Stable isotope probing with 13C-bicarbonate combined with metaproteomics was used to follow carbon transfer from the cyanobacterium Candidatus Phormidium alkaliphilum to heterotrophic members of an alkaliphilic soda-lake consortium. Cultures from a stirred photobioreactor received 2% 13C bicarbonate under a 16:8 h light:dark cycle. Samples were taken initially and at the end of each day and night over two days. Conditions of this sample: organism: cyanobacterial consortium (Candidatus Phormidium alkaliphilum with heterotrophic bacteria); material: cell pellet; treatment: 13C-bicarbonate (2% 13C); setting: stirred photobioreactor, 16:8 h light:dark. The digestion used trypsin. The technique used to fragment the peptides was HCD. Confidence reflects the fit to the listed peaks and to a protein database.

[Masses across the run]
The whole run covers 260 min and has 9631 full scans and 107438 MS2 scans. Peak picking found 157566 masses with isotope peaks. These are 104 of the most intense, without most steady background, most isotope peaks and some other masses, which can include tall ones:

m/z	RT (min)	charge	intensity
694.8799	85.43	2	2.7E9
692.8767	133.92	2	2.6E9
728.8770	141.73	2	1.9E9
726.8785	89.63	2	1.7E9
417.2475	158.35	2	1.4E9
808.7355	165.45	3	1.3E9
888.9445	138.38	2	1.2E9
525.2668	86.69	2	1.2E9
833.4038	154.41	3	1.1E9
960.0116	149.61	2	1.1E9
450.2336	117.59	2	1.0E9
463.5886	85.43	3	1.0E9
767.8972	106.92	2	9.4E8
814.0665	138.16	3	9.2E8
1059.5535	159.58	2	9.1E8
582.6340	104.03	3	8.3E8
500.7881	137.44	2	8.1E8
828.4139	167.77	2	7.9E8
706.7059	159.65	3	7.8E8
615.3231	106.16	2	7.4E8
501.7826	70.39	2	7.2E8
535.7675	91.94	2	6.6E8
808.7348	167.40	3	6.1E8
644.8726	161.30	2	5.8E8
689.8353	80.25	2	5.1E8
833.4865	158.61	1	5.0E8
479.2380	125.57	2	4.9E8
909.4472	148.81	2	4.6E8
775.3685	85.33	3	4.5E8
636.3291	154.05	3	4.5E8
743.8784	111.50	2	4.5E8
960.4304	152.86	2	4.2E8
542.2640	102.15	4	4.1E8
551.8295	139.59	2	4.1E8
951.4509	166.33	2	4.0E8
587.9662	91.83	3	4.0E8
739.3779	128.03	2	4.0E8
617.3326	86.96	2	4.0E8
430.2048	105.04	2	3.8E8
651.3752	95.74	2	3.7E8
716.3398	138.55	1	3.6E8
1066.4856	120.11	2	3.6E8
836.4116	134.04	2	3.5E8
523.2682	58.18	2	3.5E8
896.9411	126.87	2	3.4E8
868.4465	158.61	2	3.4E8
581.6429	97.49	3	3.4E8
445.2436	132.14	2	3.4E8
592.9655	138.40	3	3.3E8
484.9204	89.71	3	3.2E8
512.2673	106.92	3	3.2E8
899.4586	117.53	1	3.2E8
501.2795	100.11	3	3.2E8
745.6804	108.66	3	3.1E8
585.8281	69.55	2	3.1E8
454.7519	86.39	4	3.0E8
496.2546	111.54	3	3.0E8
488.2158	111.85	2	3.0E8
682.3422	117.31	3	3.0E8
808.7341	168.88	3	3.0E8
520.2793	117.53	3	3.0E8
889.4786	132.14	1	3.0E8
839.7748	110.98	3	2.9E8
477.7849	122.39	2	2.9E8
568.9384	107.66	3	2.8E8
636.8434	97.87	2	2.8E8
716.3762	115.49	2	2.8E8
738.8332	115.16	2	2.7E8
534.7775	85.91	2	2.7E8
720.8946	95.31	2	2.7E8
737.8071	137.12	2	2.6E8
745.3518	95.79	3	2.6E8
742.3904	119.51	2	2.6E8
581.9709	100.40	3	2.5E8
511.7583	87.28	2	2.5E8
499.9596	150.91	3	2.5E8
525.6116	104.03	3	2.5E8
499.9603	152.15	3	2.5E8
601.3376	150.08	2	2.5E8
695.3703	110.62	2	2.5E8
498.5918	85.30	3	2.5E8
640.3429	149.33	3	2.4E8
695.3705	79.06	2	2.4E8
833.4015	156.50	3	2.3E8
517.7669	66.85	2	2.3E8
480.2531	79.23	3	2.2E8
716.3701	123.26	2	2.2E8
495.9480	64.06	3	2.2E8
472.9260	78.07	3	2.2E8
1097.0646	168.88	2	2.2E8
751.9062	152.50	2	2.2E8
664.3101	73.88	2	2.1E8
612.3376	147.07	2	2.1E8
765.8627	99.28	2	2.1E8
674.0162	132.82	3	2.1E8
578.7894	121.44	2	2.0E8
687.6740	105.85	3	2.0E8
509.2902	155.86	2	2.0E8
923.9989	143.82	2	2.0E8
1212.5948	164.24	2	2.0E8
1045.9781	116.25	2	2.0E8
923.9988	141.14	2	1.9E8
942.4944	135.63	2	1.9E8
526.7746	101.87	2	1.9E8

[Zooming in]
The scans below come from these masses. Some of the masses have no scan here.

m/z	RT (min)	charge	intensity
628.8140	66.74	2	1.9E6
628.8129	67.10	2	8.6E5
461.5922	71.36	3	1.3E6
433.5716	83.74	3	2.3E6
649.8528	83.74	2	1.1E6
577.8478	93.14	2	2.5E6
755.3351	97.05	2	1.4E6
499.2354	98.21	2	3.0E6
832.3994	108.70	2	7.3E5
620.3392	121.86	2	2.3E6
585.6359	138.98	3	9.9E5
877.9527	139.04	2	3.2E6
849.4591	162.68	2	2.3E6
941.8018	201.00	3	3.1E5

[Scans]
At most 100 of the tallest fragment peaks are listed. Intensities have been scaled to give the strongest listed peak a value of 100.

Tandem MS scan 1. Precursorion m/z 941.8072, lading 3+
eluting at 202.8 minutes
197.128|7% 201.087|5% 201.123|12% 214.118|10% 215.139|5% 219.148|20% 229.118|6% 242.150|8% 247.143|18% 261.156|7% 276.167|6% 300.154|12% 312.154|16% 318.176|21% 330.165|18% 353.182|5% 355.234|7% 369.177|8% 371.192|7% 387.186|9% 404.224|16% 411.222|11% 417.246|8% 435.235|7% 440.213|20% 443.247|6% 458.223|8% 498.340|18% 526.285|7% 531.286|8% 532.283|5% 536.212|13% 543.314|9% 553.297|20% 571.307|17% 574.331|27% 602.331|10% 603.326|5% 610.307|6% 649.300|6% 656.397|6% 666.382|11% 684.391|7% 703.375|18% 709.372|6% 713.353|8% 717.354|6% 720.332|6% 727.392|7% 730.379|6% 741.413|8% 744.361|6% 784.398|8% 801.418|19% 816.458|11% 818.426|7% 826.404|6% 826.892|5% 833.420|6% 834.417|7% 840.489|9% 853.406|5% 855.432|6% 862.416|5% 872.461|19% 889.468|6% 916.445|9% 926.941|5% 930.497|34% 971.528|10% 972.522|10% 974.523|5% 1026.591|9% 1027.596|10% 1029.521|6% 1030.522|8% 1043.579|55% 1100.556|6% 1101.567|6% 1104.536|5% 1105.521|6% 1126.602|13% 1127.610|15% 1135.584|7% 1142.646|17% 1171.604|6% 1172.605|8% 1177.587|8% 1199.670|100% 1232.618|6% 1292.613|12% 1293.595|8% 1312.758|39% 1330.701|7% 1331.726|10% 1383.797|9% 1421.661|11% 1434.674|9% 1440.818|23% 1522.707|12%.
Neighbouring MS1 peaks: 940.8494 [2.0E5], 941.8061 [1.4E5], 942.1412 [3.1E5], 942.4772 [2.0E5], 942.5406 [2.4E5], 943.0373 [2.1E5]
Fragment assignments:
261.156,y2+ +KN
318.176,y3+ +G
531.286,y5+ +NV
602.331,y6+ +A
730.379,y7+ +Q
801.418,y8+ +A
872.461,y9+ +A
971.528,y10+ +V
1100.556,y11+ +E
1171.604,y12+ +A
247.143,b2+ +FV
417.246,b4+ +LG
603.326,b6+ +EG
717.354,b13++
826.404,b15++ +FA
713.353,y7-NH3+
784.398,y8-NH3+
855.432,y9-NH3+
744.361,y15-NH3++
916.445,y18-H2O++
853.406,b16-NH3++
219.148,a2+
1101.567,y11+ isotope
1172.605,y12+ isotope
Sequence: FVLGEGIEKEESDFAAEVAAQANVGKN isolated at M+1
Confidence in the match: 90%

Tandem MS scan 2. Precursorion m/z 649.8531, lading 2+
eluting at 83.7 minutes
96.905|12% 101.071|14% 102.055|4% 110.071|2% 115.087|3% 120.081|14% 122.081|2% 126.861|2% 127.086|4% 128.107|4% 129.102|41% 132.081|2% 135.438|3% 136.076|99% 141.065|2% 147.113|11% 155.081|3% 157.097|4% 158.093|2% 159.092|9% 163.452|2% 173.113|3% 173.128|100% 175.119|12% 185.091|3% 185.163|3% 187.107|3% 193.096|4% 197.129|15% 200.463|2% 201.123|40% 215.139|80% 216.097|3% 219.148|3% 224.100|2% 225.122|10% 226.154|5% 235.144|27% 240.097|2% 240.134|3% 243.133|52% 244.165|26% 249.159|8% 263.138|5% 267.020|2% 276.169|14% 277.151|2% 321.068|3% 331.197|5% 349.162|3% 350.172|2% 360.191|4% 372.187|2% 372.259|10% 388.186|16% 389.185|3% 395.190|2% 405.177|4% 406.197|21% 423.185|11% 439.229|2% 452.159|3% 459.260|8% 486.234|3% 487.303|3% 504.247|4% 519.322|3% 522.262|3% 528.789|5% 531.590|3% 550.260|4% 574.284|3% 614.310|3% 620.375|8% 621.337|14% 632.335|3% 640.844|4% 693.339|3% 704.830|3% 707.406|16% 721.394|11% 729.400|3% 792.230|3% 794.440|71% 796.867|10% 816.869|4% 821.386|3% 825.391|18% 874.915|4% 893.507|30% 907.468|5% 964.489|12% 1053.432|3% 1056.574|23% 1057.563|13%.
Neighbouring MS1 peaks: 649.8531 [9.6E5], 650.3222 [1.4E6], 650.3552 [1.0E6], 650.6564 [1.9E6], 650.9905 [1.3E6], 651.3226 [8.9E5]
Fragment assignments:
147.113,y1+ +K
244.165,y2+ +P
372.259,y3+ +K
620.375,y5+ +TF
707.406,y6+ +S
794.440,y7+ +S
893.507,y8+ +V
1056.574,y9+ +Y
528.789,y9++
243.133,b2+ +EL
406.197,b3+ +Y
129.102,y1-H2O+
226.154,y2-H2O+
225.122,b2-H2O+
388.186,b3-H2O+
574.284,b5-H2O+
102.055,a1+
215.139,a2+
640.844,prec-H2O++
187.107,int. VS
235.144,int. YV-CO
263.138,int. YV
276.169,int. FK
350.172,int. YVS
423.185,int. SSTF
120.081,immonium F
136.076,immonium Y
Sequence: ELYVSSTFKPK
Confidence in the match: 99%

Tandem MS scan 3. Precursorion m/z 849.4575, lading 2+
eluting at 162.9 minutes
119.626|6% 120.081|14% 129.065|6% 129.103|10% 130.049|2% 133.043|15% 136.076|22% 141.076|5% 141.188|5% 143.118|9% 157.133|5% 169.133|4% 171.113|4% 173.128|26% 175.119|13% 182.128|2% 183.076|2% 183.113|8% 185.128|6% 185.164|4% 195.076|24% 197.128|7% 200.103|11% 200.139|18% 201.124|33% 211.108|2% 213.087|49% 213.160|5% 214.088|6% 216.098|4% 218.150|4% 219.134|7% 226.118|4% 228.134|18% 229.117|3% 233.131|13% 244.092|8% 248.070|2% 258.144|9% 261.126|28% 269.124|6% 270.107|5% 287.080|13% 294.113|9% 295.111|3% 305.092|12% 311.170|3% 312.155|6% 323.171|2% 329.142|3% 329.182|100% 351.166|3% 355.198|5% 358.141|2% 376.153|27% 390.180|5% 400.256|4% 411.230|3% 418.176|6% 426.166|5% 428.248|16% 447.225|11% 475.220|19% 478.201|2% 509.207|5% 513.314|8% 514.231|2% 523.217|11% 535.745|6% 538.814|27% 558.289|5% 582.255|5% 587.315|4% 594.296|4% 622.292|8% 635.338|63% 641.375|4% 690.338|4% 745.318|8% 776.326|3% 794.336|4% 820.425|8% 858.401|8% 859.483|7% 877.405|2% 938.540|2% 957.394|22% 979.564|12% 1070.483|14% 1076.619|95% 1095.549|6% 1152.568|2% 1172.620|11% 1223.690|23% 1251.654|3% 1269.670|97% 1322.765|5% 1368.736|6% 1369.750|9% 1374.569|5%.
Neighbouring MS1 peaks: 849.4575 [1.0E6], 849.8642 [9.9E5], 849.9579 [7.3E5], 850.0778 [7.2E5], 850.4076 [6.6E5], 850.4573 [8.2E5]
Fragment assignments:
175.119,y1+ +R
513.314,y4+ +PQI
641.375,y5+ +Q
979.564,y8+ +PIQ
1076.619,y9+ +P
538.814,y9++
1223.690,y10+ +F
1322.765,y11+ +V
261.126,b2+ +M[+15.9949]L
376.153,b3+ +D
475.220,b4+ +V
622.292,b5+ +F
197.128,b2-CH4SO+
312.155,b3-CH4SO+
358.141,b3-H2O+
558.289,b5-CH4SO+
233.131,a2+
447.225,a4+
594.296,a5+
120.081,immonium F
Sequence: M[+15.9949]LDVFPPIQQPQIR
Confidence in the match: 99%

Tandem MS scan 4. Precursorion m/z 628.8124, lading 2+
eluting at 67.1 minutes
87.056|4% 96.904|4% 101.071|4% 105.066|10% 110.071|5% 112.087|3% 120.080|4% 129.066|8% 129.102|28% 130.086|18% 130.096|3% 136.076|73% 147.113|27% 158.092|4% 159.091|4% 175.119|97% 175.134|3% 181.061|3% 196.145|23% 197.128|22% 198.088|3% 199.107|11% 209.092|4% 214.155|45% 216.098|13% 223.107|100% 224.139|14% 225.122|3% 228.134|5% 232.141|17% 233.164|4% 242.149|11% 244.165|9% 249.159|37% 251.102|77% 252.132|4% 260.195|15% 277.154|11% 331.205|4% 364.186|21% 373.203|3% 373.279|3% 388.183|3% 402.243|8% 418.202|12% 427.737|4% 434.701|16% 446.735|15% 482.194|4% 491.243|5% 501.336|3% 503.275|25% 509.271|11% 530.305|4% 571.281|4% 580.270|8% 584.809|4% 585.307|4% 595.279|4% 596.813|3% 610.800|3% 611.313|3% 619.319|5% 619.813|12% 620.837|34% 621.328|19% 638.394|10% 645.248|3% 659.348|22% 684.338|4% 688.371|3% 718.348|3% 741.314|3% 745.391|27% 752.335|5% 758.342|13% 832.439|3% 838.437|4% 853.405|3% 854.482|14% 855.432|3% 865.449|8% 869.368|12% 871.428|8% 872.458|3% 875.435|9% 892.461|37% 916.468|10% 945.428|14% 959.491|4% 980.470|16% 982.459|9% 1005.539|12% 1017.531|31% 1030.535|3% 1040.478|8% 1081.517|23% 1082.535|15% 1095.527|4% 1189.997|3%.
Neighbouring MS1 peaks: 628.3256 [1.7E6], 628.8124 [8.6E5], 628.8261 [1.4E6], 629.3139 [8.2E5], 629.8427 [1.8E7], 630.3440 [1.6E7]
Fragment assignments:
175.119,y1+ +R
232.141,y2+ +G
331.205,y3+ +V
402.243,y4+ +A
530.305,y5+ +Q
659.348,y6+ +E
872.458,y8+ +NV
959.491,y9+ +S
1030.535,y10+ +A
158.092,y1-NH3+
855.432,y8-NH3+
209.092,b2-H2O+
482.194,b5-NH3+
580.270,b6-H2O+
199.107,a2+
619.813,prec-H2O++
87.056,immonium N
101.071,immonium Q
112.087,immonium R-NH3
Sequence: EPASNVEQAVGR
Confidence in the match: 99%

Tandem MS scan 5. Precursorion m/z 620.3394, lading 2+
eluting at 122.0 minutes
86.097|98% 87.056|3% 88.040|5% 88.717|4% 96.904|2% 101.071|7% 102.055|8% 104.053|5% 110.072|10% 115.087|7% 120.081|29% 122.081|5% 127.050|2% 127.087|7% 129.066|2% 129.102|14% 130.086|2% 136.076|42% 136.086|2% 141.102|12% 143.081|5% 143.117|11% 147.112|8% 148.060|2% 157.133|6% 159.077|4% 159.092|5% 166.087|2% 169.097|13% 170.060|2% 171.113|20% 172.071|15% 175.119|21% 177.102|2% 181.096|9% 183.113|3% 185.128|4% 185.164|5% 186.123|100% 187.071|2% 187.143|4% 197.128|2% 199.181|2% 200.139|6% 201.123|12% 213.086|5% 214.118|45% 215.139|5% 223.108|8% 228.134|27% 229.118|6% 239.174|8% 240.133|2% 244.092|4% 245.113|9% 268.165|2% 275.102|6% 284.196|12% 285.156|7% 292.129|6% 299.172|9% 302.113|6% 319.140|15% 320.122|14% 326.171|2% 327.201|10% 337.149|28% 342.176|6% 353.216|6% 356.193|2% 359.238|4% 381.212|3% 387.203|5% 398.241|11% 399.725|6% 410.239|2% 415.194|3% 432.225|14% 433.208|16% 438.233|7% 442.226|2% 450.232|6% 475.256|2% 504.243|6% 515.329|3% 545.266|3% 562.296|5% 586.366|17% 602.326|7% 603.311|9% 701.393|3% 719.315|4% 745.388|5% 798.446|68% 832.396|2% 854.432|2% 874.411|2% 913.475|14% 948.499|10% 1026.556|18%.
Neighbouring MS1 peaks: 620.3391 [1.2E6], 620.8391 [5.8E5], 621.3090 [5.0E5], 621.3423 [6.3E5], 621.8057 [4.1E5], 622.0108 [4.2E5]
Fragment assignments:
175.119,y1+ +R
359.238,y3+ +AL
515.329,y5+ +GV
586.366,y6+ +A
701.393,y7+ +D
798.446,y8+ +P
399.725,y8++
913.475,y9+ +D
1026.556,y10+ +L
214.118,b2+ +NV
327.201,b3+ +L
442.226,b4+ +D
87.056,a1+
186.123,a2+
228.134,int. AGV
244.092,int. DAG
284.196,int. VAL
299.172,int. AGVA
326.171,int. LDP
86.097,immonium L/I
88.040,immonium D
Sequence: NVLDPDAGVALR
Confidence in the match: 99%

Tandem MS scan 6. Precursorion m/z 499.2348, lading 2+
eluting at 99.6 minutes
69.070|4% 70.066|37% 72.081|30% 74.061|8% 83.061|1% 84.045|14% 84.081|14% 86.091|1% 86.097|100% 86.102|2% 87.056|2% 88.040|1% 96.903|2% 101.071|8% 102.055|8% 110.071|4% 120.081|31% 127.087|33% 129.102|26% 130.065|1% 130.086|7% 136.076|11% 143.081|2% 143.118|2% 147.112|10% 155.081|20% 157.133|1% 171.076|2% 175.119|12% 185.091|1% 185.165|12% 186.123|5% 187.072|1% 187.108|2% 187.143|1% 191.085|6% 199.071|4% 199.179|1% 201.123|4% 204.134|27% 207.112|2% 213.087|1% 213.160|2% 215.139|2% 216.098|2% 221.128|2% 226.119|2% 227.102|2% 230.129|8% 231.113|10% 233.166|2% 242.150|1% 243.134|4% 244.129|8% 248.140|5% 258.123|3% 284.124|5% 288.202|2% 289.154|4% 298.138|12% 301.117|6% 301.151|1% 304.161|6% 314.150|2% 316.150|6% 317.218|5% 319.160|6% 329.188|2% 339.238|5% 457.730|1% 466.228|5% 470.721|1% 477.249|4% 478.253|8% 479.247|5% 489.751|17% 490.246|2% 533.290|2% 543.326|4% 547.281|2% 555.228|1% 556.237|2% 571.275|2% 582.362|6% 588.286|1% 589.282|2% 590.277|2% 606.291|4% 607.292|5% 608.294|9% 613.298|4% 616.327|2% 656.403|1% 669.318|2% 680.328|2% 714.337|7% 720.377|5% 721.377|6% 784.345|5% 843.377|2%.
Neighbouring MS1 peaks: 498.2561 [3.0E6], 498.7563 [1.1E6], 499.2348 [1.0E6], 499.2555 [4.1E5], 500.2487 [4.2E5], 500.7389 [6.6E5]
Fragment assignments:
147.112,y1+ +K
204.134,y2+ +G
319.160,y3+ +D
466.228,y4+ +F
613.298,y5+ +F
714.337,y6+ +T
843.377,y7+ +E
470.721,y8++ +P
155.081,b2+ +GP
284.124,b3+ +E
129.102,y1-H2O+
130.086,y1-NH3+
186.123,y2-H2O+
187.108,y2-NH3+
301.151,y3-H2O+
127.087,a2+
70.066,immonium P
74.061,immonium T
84.045,immonium E-H2O
84.081,immonium K-NH3
88.040,immonium D
102.055,immonium E
120.081,immonium F
Sequence: GPETFFDGK
Confidence in the match: 99%

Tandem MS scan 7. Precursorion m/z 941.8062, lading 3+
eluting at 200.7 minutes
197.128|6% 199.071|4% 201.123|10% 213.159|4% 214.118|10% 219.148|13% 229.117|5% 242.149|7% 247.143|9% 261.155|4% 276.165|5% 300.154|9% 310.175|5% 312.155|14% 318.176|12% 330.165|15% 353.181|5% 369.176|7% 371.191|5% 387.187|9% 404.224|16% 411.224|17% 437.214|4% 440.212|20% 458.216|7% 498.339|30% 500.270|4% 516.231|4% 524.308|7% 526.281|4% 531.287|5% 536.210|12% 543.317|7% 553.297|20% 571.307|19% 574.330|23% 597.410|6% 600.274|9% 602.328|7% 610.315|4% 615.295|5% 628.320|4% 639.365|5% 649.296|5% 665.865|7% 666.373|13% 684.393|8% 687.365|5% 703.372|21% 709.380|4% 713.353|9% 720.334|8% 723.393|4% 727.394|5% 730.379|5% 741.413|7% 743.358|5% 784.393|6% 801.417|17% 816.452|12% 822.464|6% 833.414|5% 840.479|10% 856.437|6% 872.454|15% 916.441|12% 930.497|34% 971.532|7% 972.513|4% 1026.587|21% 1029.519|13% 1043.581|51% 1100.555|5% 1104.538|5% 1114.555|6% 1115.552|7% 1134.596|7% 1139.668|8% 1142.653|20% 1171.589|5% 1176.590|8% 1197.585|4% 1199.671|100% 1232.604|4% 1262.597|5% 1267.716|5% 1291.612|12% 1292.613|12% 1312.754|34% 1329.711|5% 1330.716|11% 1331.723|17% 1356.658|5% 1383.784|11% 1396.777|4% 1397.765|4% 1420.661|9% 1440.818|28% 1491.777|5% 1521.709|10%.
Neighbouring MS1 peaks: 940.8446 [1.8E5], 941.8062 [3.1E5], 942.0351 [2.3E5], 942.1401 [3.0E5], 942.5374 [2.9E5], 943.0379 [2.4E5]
Fragment assignments:
261.155,y2+ +KN
318.176,y3+ +G
531.287,y5+ +NV
602.328,y6+ +A
730.379,y7+ +Q
801.417,y8+ +A
872.454,y9+ +A
971.532,y10+ +V
1100.555,y11+ +E
1171.589,y12+ +A
247.143,b2+ +FV
713.353,y7-NH3+
784.393,y8-NH3+
219.148,a2+
Sequence: FVLGEGIEKEESDFAAEVAAQANVGKN isolated at M+1
Confidence in the match: 90%

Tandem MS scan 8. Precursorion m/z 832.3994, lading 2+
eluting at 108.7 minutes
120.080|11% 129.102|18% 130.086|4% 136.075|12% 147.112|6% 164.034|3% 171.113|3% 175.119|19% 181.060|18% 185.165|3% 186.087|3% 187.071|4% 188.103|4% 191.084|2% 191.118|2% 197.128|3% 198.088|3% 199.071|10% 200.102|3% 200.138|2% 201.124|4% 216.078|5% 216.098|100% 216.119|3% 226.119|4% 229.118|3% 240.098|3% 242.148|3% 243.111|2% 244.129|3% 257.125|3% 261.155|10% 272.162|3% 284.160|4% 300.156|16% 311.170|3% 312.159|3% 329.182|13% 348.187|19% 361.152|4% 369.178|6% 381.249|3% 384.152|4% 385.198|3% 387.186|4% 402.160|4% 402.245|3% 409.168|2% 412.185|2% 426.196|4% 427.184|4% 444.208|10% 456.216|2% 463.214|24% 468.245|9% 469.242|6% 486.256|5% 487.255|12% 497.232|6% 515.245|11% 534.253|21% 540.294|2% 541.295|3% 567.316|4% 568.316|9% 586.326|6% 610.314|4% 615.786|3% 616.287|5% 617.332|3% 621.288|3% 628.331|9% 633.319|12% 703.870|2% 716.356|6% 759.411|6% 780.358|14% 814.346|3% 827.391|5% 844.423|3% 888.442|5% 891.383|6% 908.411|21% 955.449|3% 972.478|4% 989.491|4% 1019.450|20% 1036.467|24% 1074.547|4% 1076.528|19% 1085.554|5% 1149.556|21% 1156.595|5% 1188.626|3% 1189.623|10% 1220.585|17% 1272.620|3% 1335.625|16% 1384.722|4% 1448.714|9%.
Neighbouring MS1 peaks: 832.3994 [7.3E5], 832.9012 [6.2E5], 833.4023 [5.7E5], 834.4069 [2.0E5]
Fragment assignments:
147.112,y1+ +K
261.155,y2+ +N
348.187,y3+ +S
463.214,y4+ +D
534.253,y5+ +A
633.319,y6+ +V
780.358,y7+ +M[+15.9949]
908.411,y8+ +Q
1036.467,y9+ +Q
1149.556,y10+ +L
1220.585,y11+ +A
1335.625,y12+ +D
1448.714,y13+ +L
216.098,b2+ +SQ
329.182,b3+ +L
444.208,b4+ +D
515.245,b5+ +A
628.331,b6+ +L
129.102,y1-H2O+
130.086,y1-NH3+
244.129,y2-NH3+
616.287,y6-NH3+
716.356,y7-CH4SO+
891.383,y8-NH3+
972.478,y9-CH4SO+
1019.450,y9-NH3+
1085.554,y10-CH4SO+
1156.595,y11-CH4SO+
198.088,b2-H2O+
199.071,b2-NH3+
311.170,b3-H2O+
312.159,b3-NH3+
426.196,b4-H2O+
427.184,b4-NH3+
497.232,b5-H2O+
610.314,b6-H2O+
188.103,a2+
171.113,int. VA
187.071,int. DA
201.124,int. LD-CO
229.118,int. LD
242.148,int. QL
257.125,int. QQ
300.156,int. LDA
Sequence: SQLDALQQM[+15.9949]VADSNK
Confidence in the match: 99%

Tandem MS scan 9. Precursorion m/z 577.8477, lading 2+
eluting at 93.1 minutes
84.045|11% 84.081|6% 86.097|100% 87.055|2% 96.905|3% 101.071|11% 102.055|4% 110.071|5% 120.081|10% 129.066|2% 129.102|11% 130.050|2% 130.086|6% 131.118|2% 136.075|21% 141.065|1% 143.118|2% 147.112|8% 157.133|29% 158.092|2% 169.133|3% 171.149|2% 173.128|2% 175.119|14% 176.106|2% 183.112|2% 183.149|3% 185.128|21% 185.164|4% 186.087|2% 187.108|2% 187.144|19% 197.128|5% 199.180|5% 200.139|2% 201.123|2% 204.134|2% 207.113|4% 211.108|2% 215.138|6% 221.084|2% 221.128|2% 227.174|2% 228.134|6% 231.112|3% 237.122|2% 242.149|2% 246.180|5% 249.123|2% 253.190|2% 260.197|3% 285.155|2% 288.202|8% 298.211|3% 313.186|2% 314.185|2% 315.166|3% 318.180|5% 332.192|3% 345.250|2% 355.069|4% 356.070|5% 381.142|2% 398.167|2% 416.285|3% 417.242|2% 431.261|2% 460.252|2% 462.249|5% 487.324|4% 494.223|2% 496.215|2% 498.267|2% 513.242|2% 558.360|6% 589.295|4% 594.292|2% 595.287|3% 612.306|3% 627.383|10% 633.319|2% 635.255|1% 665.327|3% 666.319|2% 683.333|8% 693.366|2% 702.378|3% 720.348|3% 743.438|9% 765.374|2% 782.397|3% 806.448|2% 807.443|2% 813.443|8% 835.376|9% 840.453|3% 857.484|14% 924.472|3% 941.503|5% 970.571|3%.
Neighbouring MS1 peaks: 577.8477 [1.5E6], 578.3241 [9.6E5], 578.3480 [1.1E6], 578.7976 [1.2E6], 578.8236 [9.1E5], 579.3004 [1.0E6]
Fragment assignments:
147.112,y1+ +K
246.180,y2+ +V
345.250,y3+ +V
416.285,y4+ +A
487.324,y5+ +A
558.360,y6+ +A
743.438,y8+ +GQ
857.484,y9+ +N
970.571,y10+ +I
185.128,b2+ +AL
298.211,b3+ +I
129.102,y1-H2O+
130.086,y1-NH3+
840.453,y9-NH3+
157.133,a2+
242.149,int. AAV
285.155,int. ING
313.186,int. AAAV
84.045,immonium Q-NH3
84.081,immonium K-NH3
86.097,immonium L/I
87.055,immonium N
101.071,immonium Q
Sequence: ALINGQAAAVVK
Confidence in the match: 99%

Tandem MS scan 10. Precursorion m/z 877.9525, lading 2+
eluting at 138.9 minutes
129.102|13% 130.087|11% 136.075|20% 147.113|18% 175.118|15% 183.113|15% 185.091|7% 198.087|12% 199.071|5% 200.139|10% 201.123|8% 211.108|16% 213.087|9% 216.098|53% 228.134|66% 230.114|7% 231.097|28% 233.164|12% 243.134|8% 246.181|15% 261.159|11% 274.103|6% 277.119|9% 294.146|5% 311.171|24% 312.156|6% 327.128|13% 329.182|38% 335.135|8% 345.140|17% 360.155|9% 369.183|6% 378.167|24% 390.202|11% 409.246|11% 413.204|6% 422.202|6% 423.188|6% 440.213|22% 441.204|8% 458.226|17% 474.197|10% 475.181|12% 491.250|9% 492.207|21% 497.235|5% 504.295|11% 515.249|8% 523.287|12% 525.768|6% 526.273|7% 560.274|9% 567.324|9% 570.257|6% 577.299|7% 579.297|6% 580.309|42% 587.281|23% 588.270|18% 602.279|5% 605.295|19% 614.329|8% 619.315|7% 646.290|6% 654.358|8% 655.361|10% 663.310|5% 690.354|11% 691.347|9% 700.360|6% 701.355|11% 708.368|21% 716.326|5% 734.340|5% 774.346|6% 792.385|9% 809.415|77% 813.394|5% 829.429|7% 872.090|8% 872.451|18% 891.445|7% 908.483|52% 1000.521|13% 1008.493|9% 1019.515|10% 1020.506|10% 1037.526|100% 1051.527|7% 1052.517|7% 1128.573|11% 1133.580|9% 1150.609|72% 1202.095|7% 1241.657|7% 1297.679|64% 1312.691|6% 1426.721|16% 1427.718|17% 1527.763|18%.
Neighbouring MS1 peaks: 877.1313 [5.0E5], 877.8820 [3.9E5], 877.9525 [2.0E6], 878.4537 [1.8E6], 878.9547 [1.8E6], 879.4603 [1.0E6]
Fragment assignments:
147.113,y1+ +K
246.181,y2+ +V
409.246,y3+ +Y
523.287,y4+ +N
580.309,y5+ +G
708.368,y6+ +Q
809.415,y7+ +T
908.483,y8+ +V
1037.526,y9+ +E
1150.609,y10+ +I
1297.679,y11+ +F
1426.721,y12+ +E
1527.763,y13+ +T
228.134,b2+ +IN
329.182,b3+ +T
458.226,b4+ +E
605.295,b5+ +F
129.102,y1-H2O+
130.087,y1-NH3+
691.347,y6-NH3+
792.385,y7-NH3+
1019.515,y9-H2O+
1020.506,y9-NH3+
1133.580,y10-NH3+
211.108,b2-NH3+
311.171,b3-H2O+
312.156,b3-NH3+
440.213,b4-H2O+
587.281,b5-H2O+
588.270,b5-NH3+
700.360,b6-H2O+
701.355,b6-NH3+
200.139,a2+
577.299,a5+
183.113,int. VT-H2O
198.087,int. NT-H2O
201.123,int. VT
213.087,int. TE-H2O
216.098,int. NT
230.114,int. TQ
231.097,int. TE
233.164,int. FI-CO
243.134,int. IE
261.159,int. FI
277.119,int. EF
327.128,int. NTE-H2O
335.135,int. GNY
345.140,int. NTE
360.155,int. TEF-H2O
378.167,int. TEF
390.202,int. EFI
491.250,int. TEFI
492.207,int. NTEF
136.075,immonium Y
1427.718,y12+ isotope
Sequence: INTEFIEVTQGNYVK
Confidence in the match: 99%

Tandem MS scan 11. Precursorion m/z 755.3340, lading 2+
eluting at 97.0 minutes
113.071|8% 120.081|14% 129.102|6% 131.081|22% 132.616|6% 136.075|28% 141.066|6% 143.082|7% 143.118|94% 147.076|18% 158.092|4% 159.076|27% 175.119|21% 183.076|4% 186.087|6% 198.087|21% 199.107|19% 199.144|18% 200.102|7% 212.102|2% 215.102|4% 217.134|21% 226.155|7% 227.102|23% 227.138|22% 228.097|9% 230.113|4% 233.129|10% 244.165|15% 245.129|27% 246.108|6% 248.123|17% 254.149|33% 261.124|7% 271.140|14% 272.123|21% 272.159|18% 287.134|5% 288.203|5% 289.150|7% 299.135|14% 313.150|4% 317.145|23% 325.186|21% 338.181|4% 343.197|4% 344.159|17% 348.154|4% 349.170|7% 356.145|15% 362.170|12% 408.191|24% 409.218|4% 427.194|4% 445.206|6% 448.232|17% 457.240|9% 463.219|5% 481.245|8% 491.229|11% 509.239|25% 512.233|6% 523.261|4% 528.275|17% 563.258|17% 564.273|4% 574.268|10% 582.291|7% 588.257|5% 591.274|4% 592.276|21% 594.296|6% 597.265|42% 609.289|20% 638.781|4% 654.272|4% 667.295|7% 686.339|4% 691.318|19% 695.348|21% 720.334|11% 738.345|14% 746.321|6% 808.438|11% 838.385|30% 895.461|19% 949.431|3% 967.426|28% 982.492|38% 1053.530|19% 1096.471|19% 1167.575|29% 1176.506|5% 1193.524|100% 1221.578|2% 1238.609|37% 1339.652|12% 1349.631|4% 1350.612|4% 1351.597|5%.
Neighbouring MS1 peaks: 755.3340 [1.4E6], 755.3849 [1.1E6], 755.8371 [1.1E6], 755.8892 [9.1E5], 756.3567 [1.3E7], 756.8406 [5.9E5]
Fragment assignments:
175.119,y1+ +R
288.203,y2+ +L
448.232,y3+ +C[+57.0215]
563.258,y4+ +D
691.318,y5+ +Q
838.385,y6+ +F
967.426,y7+ +E
1096.471,y8+ +E
1193.524,y9+ +P
597.265,y9++
1351.597,y11+ +GT
159.076,b2+ +AS
317.145,b4+ +GT
158.092,y1-NH3+
1176.506,y9-NH3+
588.257,y9-H2O++
638.781,y10-H2O++
667.295,y11-H2O++
141.066,b2-H2O+
198.087,b3-H2O+
299.135,b4-H2O+
654.272,b7-H2O+
131.081,a2+
289.150,a4+
228.097,int. SGT-H2O
246.108,int. SGT
356.145,int. PEE
120.081,immonium F
Sequence: ASGTPEEFQDC[+57.0215]LR
Confidence in the match: 99%

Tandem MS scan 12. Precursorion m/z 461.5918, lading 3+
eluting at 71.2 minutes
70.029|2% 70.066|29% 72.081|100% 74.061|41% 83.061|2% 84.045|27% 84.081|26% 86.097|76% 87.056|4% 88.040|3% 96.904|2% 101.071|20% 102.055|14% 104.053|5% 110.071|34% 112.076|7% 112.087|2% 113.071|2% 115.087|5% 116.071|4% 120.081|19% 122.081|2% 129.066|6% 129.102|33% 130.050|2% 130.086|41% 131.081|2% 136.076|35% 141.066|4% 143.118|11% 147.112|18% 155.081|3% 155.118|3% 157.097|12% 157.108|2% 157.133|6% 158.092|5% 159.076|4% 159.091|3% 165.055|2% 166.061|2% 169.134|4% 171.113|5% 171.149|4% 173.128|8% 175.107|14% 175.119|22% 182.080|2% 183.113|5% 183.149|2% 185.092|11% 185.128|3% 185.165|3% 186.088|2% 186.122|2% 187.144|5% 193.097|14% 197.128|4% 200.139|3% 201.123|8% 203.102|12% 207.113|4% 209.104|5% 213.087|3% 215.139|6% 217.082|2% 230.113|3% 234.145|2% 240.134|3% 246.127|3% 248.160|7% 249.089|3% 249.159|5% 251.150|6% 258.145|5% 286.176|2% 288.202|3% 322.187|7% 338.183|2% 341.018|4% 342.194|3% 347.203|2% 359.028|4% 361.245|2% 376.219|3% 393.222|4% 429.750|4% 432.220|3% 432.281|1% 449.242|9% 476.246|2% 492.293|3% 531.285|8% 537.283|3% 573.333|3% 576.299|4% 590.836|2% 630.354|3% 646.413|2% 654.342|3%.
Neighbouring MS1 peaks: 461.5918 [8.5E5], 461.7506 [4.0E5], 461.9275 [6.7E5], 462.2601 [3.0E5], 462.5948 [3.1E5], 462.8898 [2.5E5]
Fragment assignments:
147.112,y1+ +K
74.061,y1++
376.219,y3+ +TQ
576.299,y5+ +AE
449.242,y8++ +HAI
590.836,y11++ +VAL
203.102,b2+ +TT
129.102,y1-H2O+
130.086,y1-NH3+
258.145,y2-NH3+
185.092,b2-H2O+
175.107,a2+
143.118,int. VA-CO
157.133,int. AL-CO
171.113,int. VA
173.128,int. TV-CO
183.113,int. TV-H2O
185.128,int. AL
201.123,int. TV
209.104,int. HA
230.113,int. TQ
251.150,int. LH
322.187,int. ALH
393.222,int. ALHA
72.081,immonium V
84.045,immonium E-H2O
84.081,immonium K-NH3
86.097,immonium L/I
101.071,immonium Q
102.055,immonium E
110.071,immonium H
Sequence: TTVALHAIAETQK
Confidence in the match: 90%

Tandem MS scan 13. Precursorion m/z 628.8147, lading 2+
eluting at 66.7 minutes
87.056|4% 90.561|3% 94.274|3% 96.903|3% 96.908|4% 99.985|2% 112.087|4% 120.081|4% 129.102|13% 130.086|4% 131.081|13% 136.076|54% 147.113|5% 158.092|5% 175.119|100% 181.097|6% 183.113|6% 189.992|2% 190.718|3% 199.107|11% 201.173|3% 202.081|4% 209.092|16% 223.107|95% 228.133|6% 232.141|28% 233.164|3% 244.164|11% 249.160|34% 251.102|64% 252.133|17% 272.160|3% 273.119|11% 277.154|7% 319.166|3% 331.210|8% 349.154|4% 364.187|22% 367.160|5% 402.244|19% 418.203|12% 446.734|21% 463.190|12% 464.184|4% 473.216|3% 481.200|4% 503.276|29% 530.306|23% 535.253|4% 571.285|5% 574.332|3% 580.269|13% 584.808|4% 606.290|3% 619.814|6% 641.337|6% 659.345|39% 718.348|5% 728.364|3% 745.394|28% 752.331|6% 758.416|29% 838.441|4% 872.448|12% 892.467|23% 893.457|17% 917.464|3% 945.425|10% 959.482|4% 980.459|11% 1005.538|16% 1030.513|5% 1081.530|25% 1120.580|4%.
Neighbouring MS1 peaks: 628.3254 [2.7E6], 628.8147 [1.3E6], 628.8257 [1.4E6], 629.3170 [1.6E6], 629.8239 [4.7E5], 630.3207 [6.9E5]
Same precursor as scan 4 and at about the same time. Shared peaks include scan 4's y2+, y3+, y4+, y5+, y6+, y8+, y9+ and y10+.
Fragment assignments:
175.119,y1+ +R
232.141,y2+ +G
331.210,y3+ +V
402.244,y4+ +A
530.306,y5+ +Q
659.345,y6+ +E
758.416,y7+ +V
872.448,y8+ +N
959.482,y9+ +S
1030.513,y10+ +A
158.092,y1-NH3+
641.337,y6-H2O+
209.092,b2-H2O+
367.160,b4-H2O+
481.200,b5-H2O+
580.269,b6-H2O+
199.107,a2+
619.814,prec-H2O++
228.133,int. AVG
273.119,int. ASN
87.056,immonium N
112.087,immonium R-NH3
Sequence: EPASNVEQAVGR
Confidence in the match: 99%

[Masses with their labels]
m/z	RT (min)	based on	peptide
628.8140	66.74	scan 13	EPASNVEQAVGR
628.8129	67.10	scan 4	EPASNVEQAVGR
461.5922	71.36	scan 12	TTVALHAIAETQK
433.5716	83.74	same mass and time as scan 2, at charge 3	ELYVSSTFKPK
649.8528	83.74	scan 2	ELYVSSTFKPK
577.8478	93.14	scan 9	ALINGQAAAVVK
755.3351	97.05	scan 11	ASGTPEEFQDC[+57.0215]LR
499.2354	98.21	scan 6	GPETFFDGK
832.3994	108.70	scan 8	SQLDALQQM[+15.9949]VADSNK
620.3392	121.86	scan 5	NVLDPDAGVALR
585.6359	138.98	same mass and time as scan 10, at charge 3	INTEFIEVTQGNYVK
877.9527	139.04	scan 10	INTEFIEVTQGNYVK
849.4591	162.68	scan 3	M[+15.9949]LDVFPPIQQPQIR
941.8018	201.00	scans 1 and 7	FVLGEGIEKEESDFAAEVAAQANVGKN isolated at M+1